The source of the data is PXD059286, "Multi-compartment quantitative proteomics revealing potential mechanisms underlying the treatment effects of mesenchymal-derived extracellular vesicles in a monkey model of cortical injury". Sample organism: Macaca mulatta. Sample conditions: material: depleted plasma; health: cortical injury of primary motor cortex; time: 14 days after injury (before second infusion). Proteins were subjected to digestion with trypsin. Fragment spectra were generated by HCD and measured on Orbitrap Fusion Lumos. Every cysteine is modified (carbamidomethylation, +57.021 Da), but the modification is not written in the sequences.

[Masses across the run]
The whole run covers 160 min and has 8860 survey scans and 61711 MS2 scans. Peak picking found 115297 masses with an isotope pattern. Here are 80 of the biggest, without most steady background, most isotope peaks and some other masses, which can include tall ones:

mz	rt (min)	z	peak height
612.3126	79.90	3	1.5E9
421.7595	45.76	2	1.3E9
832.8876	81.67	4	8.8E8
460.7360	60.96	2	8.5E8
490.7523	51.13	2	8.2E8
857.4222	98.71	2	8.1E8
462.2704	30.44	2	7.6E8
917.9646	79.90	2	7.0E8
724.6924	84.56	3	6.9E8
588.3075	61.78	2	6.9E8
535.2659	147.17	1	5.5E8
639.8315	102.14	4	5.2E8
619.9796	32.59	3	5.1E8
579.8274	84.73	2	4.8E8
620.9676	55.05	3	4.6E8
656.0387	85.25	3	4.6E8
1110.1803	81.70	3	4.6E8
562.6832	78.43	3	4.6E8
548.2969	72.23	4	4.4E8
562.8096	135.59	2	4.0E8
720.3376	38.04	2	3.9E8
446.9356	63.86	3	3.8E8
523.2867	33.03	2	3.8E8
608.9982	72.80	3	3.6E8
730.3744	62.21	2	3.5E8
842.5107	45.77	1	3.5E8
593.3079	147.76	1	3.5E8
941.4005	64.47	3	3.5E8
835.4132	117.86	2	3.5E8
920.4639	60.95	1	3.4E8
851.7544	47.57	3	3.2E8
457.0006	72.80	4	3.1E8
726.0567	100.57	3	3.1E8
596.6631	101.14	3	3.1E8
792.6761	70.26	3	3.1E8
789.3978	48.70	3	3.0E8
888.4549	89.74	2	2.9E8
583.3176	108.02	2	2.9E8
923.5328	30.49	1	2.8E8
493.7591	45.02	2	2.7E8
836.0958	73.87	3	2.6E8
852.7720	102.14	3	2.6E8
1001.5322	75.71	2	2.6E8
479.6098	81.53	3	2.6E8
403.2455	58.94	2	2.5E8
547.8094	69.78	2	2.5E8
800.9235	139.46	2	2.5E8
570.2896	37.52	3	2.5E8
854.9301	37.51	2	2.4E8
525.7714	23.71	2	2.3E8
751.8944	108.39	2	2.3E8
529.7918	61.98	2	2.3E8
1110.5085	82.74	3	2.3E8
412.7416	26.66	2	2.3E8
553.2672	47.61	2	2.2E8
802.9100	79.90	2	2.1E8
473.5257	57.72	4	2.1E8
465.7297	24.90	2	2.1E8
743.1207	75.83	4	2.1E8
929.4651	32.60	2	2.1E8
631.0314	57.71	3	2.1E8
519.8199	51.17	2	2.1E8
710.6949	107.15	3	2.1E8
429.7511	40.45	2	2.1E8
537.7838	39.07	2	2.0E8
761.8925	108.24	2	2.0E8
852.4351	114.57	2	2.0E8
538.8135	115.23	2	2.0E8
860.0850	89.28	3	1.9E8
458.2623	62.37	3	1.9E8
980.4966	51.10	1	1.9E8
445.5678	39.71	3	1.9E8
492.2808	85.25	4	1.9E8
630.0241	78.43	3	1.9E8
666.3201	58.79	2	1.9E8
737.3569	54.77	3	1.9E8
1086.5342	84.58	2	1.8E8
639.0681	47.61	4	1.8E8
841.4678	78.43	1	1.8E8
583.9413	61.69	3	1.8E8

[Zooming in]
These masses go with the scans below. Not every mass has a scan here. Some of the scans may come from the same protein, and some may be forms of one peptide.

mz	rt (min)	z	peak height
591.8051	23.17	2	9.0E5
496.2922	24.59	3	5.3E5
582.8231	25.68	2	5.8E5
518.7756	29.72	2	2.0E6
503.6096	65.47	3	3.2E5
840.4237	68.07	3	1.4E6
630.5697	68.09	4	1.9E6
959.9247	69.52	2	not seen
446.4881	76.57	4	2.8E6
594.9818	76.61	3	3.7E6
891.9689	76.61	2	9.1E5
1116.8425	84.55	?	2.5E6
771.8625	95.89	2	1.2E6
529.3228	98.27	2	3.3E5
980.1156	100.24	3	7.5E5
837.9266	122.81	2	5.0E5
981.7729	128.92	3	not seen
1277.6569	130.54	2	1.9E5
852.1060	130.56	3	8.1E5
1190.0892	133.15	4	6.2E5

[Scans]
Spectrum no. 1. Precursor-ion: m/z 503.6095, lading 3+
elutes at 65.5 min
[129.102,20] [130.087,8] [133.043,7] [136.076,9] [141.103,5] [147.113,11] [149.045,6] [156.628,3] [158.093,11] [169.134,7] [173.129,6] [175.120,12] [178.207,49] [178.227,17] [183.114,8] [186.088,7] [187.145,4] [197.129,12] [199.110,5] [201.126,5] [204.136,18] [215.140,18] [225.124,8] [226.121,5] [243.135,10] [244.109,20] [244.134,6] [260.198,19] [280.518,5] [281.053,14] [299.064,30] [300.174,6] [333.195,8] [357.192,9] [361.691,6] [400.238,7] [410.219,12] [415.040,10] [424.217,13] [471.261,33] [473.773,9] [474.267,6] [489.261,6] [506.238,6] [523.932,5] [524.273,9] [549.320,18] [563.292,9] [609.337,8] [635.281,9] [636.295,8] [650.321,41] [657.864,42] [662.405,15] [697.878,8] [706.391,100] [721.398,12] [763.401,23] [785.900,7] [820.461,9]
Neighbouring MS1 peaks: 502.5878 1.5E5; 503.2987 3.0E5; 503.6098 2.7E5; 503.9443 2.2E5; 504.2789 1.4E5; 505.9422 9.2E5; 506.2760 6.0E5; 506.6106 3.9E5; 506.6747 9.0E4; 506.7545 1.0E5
Ion assignments: 158.093 [y1-NH3]; 175.120 [y1]; 400.238 [y6^2]; 424.217 [b7^2]; 471.261 [y11^3]; 473.773 [y7^2]; 549.320 [y4]; 563.292 [b5]; 609.337 [y9^2]; 657.864 [y10^2]; 662.405 [y5]; 697.878 [y11-NH3^2]; 706.391 [y11^2]
Top hit: PPPRDFHINLFR
Conf.: high
Competing matches: none

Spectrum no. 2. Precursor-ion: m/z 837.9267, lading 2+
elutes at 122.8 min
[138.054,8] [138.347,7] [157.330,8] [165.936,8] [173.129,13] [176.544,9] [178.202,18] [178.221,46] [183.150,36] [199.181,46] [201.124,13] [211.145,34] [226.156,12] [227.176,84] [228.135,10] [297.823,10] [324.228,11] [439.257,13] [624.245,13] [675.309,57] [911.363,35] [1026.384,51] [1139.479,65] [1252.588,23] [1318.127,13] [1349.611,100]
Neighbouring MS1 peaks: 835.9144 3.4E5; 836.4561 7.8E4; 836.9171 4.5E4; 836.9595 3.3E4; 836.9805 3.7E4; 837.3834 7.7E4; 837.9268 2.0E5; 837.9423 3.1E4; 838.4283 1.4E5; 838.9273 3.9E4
Ion assignments: 183.150 [PL-CO internal]; 199.181 [a2]; 211.145 [PL internal]; 227.176 [b2]; 324.228 [PLL internal]; 439.257 [PLLD internal]; 624.245 [y5]; 675.309 [y12^2]; 911.363 [y8]; 1026.384 [y9]; 1139.479 [y10]; 1349.611 [y12]
Top hit: LLVPLLDGTECGMEK
Conf.: fairly high
Competing matches: none

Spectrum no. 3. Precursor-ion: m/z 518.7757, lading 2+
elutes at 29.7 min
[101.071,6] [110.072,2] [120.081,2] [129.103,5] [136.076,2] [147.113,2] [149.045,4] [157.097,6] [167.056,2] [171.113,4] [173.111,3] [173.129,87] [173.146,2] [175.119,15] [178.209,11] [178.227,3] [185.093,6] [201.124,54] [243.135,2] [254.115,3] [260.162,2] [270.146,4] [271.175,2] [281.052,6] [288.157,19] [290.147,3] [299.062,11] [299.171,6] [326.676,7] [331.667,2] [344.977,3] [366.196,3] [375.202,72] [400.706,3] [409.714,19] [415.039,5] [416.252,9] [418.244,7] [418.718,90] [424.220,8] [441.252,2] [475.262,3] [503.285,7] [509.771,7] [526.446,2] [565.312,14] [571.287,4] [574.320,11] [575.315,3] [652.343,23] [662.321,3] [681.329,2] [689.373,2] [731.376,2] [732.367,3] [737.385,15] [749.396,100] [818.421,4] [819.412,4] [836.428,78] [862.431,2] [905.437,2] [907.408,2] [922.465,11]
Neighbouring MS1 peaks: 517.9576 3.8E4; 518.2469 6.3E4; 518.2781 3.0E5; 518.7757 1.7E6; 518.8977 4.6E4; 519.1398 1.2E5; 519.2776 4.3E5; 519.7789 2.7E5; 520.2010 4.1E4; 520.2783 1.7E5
Ion assignments: 120.081 [imm F]; 157.097 [SP-CO internal]; 173.129 [a2]; 175.119 [y1]; 185.093 [SP internal]; 201.124 [b2]; 260.162 [a3]; 270.146 [b3-H2O]; 288.157 [b3]; 290.147 [y2]; 326.676 [y5^2]; 366.196 [y6-H2O^2]; 375.202 [y6^2]; 409.714 [y7-H2O^2]; 418.244 [y3]; 418.718 [y7^2]; 475.262 [y8^2]; 509.771 [precursor-H2O^2]; 565.312 [y4]; 652.343 [y5]; 732.367 [y6-NH3]; 749.396 [y6]; 818.421 [y7-H2O]; 836.428 [y7]; 862.431 [b8]
Top hit: SLSPSFKDR
Conf.: high
Competing matches: none
Apparently also in the isolation window: LGQYASPTAK (2+, m/z 518.28): 147.113 [y1]; 171.113 [b2]; 299.171 [b3]; 416.252 [y4]; 503.285 [y5]; 574.320 [y6]; 737.385 [y7]; 922.465 [y9]

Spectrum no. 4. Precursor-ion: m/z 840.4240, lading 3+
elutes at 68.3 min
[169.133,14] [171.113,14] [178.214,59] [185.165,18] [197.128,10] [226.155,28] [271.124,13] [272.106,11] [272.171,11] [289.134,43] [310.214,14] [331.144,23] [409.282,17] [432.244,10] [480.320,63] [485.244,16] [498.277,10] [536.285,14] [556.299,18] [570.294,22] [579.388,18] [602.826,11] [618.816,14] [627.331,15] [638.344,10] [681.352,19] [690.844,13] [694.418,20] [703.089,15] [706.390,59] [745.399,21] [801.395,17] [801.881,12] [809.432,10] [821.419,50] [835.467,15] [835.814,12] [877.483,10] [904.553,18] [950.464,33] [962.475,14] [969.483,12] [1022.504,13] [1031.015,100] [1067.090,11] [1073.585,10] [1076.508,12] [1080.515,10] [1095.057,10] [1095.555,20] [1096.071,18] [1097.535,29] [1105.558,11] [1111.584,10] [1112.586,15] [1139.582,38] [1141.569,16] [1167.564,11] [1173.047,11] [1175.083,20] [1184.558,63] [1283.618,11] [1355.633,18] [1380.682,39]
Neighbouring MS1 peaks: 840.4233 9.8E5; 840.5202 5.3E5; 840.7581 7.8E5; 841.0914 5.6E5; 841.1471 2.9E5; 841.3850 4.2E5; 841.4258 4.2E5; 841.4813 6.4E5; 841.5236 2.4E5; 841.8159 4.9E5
Ion assignments: 169.133 [PV-CO internal]; 171.113 [b2]; 197.128 [PV internal]; 226.155 [KP internal]; 272.171 [y2]; 289.134 [CK internal]; 331.144 [b3]; 536.285 [y4]; 556.299 [b5]; 570.294 [b10^2]; 618.816 [b11^2]; 638.344 [b6-NH3]; 681.352 [PVRCPA internal]; 690.844 [y12^2]; 706.390 [y6]; 821.419 [y7]; 950.464 [y8]; 1022.504 [y18-NH3^2]; 1031.015 [y18^2]; 1080.515 [y9-NH3]; 1095.057 [y19^2]; 1095.555 [y19^2+i]; 1097.535 [y9]; 1111.584 [a10]; 1139.582 [b10]; 1175.083 [y20^2]; 1184.558 [y10]; 1283.618 [y11]; 1380.682 [y12]
Top hit: AVCKPVRCPAPVSFEN[Deamidated]GIYTPR
Conf.: high
Competing matches: none

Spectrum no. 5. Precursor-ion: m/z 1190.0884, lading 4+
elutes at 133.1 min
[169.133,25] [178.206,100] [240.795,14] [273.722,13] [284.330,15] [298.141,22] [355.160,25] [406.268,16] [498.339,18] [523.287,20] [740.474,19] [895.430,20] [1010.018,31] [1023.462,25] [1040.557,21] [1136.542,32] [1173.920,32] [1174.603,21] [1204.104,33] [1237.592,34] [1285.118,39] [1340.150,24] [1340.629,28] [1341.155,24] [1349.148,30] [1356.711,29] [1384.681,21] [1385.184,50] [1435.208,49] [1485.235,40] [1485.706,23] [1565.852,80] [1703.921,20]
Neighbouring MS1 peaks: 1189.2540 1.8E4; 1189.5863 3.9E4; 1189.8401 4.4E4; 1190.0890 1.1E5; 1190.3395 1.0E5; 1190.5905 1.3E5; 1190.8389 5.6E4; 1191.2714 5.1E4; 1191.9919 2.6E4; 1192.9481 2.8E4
Ion assignments: none
Top hit: no confident match

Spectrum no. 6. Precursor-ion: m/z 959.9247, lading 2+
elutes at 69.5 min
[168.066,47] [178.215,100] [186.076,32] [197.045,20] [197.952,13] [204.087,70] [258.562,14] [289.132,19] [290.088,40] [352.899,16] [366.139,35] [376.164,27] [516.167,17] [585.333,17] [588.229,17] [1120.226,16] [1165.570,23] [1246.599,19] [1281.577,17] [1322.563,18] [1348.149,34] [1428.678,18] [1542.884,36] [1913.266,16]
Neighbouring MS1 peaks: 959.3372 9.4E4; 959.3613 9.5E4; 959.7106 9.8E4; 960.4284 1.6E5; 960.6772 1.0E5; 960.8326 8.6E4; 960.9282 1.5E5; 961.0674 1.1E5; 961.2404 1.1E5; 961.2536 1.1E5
Ion assignments: none
Top hit: unassigned

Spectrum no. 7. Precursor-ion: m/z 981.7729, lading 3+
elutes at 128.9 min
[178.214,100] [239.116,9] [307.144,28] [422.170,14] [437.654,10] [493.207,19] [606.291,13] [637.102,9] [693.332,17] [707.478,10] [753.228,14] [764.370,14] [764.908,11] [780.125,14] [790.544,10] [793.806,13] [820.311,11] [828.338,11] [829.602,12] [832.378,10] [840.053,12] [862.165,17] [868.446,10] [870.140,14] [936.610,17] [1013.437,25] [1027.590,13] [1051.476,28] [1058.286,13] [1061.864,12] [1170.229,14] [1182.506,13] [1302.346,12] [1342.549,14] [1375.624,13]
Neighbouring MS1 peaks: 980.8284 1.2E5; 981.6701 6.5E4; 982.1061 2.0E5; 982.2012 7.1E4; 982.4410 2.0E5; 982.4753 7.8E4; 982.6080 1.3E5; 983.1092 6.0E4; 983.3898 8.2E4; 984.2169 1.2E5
Ion assignments: 307.144 [y2]; 422.170 [y3]; 493.207 [y4]; 606.291 [y5]; 693.332 [y6]; 764.370 [y7]; 868.446 [b10-H2O]; 1051.476 [y10]; 1182.506 [y11]; 1342.549 [y12]
Top hit: AAFGQGSGPIMLDEVQCMGTEASLADCK
Conf.: fairly high
Competing matches: none

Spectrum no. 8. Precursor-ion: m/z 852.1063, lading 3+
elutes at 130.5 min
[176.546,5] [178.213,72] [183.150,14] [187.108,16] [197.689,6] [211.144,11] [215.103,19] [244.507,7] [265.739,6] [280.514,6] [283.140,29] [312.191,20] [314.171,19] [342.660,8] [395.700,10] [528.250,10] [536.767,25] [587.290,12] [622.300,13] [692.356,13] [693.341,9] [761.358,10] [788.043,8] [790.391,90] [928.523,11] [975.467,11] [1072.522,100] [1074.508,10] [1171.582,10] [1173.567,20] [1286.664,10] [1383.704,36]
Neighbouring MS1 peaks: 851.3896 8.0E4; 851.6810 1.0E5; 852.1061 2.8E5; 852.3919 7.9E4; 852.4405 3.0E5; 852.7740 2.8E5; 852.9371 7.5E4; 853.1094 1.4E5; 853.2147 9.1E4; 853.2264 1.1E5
Ion assignments: 183.150 [PL-CO internal]; 187.108 [a2]; 211.144 [PL internal]; 215.103 [b2]; 283.140 [PGQ internal]; 312.191 [PIT internal]; 314.171 [b3]; 395.700 [y7^2]; 528.250 [b5-H2O]; 536.767 [y10^2]; 587.290 [y11^2]; 622.300 [y5]; 692.356 [y13^2]; 693.341 [y6]; 761.358 [b7]; 790.391 [y7]; 975.467 [y9]; 1072.522 [y10]; 1171.582 [b11]; 1173.567 [y11]; 1286.664 [y12]; 1383.704 [y13]
Top hit: DVVMTQSPLSLPITPGQPASISCR
Conf.: fairly high
Competing matches: none

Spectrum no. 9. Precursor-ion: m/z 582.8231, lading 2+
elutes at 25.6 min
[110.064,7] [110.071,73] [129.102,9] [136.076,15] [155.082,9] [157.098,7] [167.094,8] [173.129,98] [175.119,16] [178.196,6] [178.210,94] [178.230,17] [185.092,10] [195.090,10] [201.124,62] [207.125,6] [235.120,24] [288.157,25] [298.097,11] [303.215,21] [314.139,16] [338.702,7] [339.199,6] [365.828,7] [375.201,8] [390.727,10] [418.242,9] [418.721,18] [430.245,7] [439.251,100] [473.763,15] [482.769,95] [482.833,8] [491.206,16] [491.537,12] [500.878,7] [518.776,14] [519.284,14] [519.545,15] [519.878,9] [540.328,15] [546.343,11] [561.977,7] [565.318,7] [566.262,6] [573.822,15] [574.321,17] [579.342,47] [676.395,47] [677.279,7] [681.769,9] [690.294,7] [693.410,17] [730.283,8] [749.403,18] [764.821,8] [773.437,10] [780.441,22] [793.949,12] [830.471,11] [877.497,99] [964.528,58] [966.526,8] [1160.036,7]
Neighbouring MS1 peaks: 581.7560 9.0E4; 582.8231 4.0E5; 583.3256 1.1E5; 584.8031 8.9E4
Against scan 3, this peptide measures about 128.09 Da heavier. Shared peaks include that scan's b2 and b3. Moved by the same mass: that scan's y1 to 303.215 (y2 here), y2 to 418.242 (y3 here), y3 to 546.343 (y4 here), y4 to 693.410 (y5 here), y5 to 780.441 (y6 here).
Ion assignments: 129.102 [y1-H2O]; 157.098 [SP-CO internal]; 173.129 [a2]; 185.092 [SP internal]; 201.124 [b2]; 288.157 [b3]; 303.215 [y2]; 390.727 [y6^2]; 418.242 [y3]; 430.245 [y7-H2O^2]; 439.251 [y7^2]; 473.763 [y8-H2O^2]; 482.769 [y8^2]; 546.343 [y4]; 573.822 [precursor-H2O^2]; 574.321 [precursor-NH3^2]; 693.410 [y5]; 780.441 [y6]; 877.497 [y7]; 964.528 [y8]
Top hit: SLSPSFKDRK
Conf.: high
Competing matches: none

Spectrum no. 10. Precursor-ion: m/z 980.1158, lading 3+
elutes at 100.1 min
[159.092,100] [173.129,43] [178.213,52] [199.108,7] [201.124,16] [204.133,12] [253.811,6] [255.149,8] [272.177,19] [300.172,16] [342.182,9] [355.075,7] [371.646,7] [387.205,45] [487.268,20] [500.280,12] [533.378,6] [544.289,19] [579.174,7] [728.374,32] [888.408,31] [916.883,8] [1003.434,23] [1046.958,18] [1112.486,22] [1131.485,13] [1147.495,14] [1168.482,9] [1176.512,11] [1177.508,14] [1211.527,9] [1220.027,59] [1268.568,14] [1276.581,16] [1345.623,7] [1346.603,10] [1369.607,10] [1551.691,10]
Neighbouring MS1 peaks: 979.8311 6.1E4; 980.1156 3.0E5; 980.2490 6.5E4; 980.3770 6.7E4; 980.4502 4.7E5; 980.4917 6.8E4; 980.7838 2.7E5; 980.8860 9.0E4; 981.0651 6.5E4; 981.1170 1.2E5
Ion assignments: 159.092 [imm W]; 173.129 [a2]; 201.124 [b2]; 204.133 [y2]; 272.177 [IW-CO internal]; 300.172 [IW internal]; 387.205 [b3]; 487.268 [y4]; 500.280 [b4]; 544.289 [y5]; 728.374 [y7]; 888.408 [y8]; 1003.434 [y9]; 1046.958 [y19^2]; 1112.486 [y20^2]; 1131.485 [y10]; 1176.512 [y21^2]; 1211.527 [y22-NH3^2]; 1220.027 [y22^2]; 1276.581 [y23^2]; 1345.623 [y12]; 1369.607 [y24^2]
Top hit: SIWLSQMSCSGREATLQDCPSGPWGK
Conf.: high
Competing matches: none

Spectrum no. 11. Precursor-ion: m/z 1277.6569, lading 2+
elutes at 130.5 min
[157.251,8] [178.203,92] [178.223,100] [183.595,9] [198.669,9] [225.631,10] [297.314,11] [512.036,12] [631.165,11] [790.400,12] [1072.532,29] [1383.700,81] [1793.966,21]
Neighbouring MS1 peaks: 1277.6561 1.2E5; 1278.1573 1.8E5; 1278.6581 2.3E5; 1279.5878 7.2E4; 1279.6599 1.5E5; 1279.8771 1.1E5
The same neutral mass as scan 8, at another charge and at about the same time. The peaks in common include that scan's y7, y10 and y13.
Ion assignments: 790.400 [y7]; 1072.532 [y10]; 1383.700 [y13]; 1793.966 [y17]
Top hit: DVVMTQSPLSLPITPGQPASISCR
Conf.: low
Competing matches: none

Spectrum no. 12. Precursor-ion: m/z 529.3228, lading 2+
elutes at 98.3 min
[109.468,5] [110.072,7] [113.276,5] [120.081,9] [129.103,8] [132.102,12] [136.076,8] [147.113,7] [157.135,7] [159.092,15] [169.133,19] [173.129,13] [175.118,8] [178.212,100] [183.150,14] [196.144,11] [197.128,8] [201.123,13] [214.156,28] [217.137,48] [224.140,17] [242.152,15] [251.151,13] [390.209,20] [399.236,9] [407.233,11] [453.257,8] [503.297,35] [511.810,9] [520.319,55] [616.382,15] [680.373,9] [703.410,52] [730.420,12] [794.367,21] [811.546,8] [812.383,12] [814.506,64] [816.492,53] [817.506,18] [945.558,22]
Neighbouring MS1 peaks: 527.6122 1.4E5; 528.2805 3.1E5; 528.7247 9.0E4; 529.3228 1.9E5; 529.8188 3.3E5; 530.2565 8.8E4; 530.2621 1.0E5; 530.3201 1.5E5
Ion assignments: 175.118 [y1]; 214.156 [a2]; 224.140 [b2-H2O]; 242.152 [b2]; 390.209 [y4]; 503.297 [y5]; 520.319 [precursor-H2O^2]; 616.382 [y6]; 703.410 [y7]; 816.492 [y8]
Top hit: QLLSLLSAGR
Conf.: high
Competing matches: none

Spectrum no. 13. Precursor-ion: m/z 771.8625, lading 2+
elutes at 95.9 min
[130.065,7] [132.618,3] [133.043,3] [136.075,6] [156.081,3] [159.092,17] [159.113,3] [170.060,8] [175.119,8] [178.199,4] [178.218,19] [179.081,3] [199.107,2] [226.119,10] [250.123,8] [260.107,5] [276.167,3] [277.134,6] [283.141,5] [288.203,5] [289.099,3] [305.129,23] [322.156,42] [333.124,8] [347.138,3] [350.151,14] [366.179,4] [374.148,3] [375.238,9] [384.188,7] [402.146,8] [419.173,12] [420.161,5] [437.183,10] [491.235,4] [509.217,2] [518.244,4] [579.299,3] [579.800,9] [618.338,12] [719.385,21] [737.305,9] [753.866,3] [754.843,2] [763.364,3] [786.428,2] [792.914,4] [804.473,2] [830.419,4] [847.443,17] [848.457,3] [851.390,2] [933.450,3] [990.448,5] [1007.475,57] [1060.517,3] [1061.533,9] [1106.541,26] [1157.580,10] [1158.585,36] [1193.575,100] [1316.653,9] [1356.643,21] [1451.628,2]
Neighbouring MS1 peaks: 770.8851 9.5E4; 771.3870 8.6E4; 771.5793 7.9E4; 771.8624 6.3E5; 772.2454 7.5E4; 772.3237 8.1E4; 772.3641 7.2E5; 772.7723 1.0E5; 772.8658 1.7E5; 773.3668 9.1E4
Ion assignments: 133.043 [imm C(cam)]; 136.075 [imm Y]; 159.092 [imm W]; 175.119 [y1]; 260.107 [VC internal]; 288.203 [y2]; 289.099 [CQ internal]; 322.156 [a2]; 347.138 [SVC internal]; 350.151 [b2]; 375.238 [y3]; 419.173 [b3-H2O]; 437.183 [b3]; 518.244 [b4-H2O]; 618.338 [y5]; 719.385 [y6]; 830.419 [y7-NH3]; 847.443 [y7]; 990.448 [y8-NH3]; 1007.475 [y8]; 1106.541 [y9]; 1193.575 [y10]; 1356.643 [y11]
Top hit: WYSVCQTGWSLR
Conf.: high
Competing matches: none

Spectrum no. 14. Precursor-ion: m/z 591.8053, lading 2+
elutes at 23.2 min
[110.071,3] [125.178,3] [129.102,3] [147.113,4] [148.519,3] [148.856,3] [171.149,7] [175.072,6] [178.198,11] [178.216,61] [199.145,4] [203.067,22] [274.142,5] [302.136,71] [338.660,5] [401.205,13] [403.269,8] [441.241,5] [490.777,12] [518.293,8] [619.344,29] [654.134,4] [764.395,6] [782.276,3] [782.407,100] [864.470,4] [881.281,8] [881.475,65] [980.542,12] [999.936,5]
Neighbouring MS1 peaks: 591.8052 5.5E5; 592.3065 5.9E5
Ion assignments: 129.102 [y1-H2O]; 147.113 [y1]; 171.149 [VV-CO internal]; 175.072 [a2]; 199.145 [VV internal]; 203.067 [b2]; 274.142 [a3]; 302.136 [b3]; 401.205 [b4]; 403.269 [y3]; 441.241 [y7^2]; 490.777 [y8^2]; 518.293 [y4]; 619.344 [y5]; 764.395 [y6-H2O]; 782.407 [y6]; 881.475 [y7]; 980.542 [y8]
Top hit: SDVVYTDQKK
Conf.: high
Competing matches: none

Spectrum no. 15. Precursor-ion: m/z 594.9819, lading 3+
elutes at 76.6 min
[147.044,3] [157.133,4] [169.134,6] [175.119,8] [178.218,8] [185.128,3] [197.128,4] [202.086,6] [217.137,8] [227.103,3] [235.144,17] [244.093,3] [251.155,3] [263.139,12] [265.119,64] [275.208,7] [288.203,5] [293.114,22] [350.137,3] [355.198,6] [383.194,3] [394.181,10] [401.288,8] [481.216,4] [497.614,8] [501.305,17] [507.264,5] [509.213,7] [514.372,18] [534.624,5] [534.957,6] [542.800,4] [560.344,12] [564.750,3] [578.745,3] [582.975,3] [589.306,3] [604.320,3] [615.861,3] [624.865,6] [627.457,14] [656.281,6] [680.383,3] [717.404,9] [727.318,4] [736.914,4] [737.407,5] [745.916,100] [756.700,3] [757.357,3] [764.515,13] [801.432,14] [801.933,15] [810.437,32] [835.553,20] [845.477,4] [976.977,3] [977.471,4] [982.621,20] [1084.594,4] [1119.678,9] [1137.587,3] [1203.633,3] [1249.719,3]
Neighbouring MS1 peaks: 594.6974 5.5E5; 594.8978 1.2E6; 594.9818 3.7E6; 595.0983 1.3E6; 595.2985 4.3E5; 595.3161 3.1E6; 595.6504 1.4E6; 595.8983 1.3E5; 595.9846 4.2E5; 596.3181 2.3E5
Ion assignments: 175.119 [y1]; 244.093 [EGG internal]; 265.119 [a2]; 288.203 [y2]; 293.114 [b2]; 350.137 [b3]; 401.288 [y3]; 497.614 [y13^3]; 514.372 [y4]; 560.344 [y9^2]; 578.745 [b10^2]; 589.306 [precursor-NH3^3]; 615.861 [y10-H2O^2]; 624.865 [y10^2]; 627.457 [y5]; 680.383 [y11-NH3^2]; 717.404 [y12^2]; 736.914 [y13-H2O^2]; 737.407 [y13-NH3^2]; 745.916 [y13^2]; 764.515 [y6]; 801.432 [y14-H2O^2]; 801.933 [y14-H2O^2+i]; 810.437 [y14^2]; 835.553 [y7]; 982.621 [y8]; 1119.678 [y9]
Top hit: YEGGQEHFAHLLILR
Conf.: high
Competing matches: none
Apparently also in the isolation window: YVMLPVADQYNCIKHYEGSTVPEKK (5+, m/z 594.70): 263.139 [b2]; 275.208 [y2]; 394.181 [b3]; 501.305 [y4]; 507.264 [b4]; 604.320 [b5]; 845.477 [y8]; 1137.587 [y10]

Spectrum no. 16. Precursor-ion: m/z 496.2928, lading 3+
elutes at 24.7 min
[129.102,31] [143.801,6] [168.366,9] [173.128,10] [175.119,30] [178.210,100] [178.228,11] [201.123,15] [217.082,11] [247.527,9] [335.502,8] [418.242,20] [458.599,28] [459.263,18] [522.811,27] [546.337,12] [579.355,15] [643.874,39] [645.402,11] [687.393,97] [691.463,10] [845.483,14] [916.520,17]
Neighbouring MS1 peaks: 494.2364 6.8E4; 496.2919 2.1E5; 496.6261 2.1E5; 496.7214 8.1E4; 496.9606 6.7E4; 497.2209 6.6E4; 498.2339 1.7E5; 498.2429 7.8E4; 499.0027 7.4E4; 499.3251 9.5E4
Ion assignments: none
Top hit: unknown

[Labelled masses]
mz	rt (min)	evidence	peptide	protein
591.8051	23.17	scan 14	SDVVYTDQKK	ORM1
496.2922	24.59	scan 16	no label	-
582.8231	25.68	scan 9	SLSPSFKDRK	CD5L
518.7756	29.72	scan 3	SLSPSFKDR	CD5L
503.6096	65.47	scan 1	PPPRDFHINLFR	Complement C2 (A0A8J8XKY4)
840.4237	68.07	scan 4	AVCKPVRCPAPVSFEN[Deamidated]GIYTPR	Complement C2 (A0A8J8XKY4)
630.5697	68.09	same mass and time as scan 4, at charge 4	AVCKPVRCPAPVSFEN[Deamidated]GIYTPR	Complement C2 (A0A8J8XKY4)
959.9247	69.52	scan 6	no label	-
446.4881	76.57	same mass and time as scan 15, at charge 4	YEGGQEHFAHLLILR	ORM1
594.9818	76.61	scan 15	YEGGQEHFAHLLILR	ORM1
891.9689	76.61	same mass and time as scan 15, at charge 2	YEGGQEHFAHLLILR	ORM1
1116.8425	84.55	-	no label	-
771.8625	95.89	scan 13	WYSVCQTGWSLR	CD5L
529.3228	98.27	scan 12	QLLSLLSAGR	ADAMTS13
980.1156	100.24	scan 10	SIWLSQMSCSGREATLQDCPSGPWGK	CD5L
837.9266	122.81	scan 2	LLVPLLDGTECGMEK	ADAMTS13
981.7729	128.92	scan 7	AAFGQGSGPIMLDEVQCMGTEASLADCK	Galectin-3-binding protein (G7NH09)
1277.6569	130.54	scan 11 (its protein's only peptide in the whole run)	DVVMTQSPLSLPITPGQPASISCR (uncertain)	IGKV2-65, if the peptide is right (rests on one peptide)
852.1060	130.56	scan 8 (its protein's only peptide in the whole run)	DVVMTQSPLSLPITPGQPASISCR	IGKV2-65 (rests on one peptide)
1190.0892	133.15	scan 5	no label	-

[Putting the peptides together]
- Scans 1 and 4: 2 peptides of Complement C2 (EGK_14737, A0A8J8XKY4). These scans cover residues 82-103 and 723-734 of its 752 residues.
- Scans 2 and 12: 2 peptides of ADAM metallopeptidase with thrombospondin type 1 motif 13 (ADAMTS13, F6R6A8). These scans cover residues 273-282 and 354-368 of its 1431 residues.
- Scans 3, 9, 10 and 13: 4 peptides of CD5 molecule like (CD5L, A0A5F8AC66). These scans cover residues 159-170, 200-225 and 290-299 of its 361 residues.
- Scans 14 and 15: 2 peptides of Alpha-1-acid glycoprotein (ORM1, F7H7G9). These scans cover residues 109-123 and 171-180 of its 205 residues.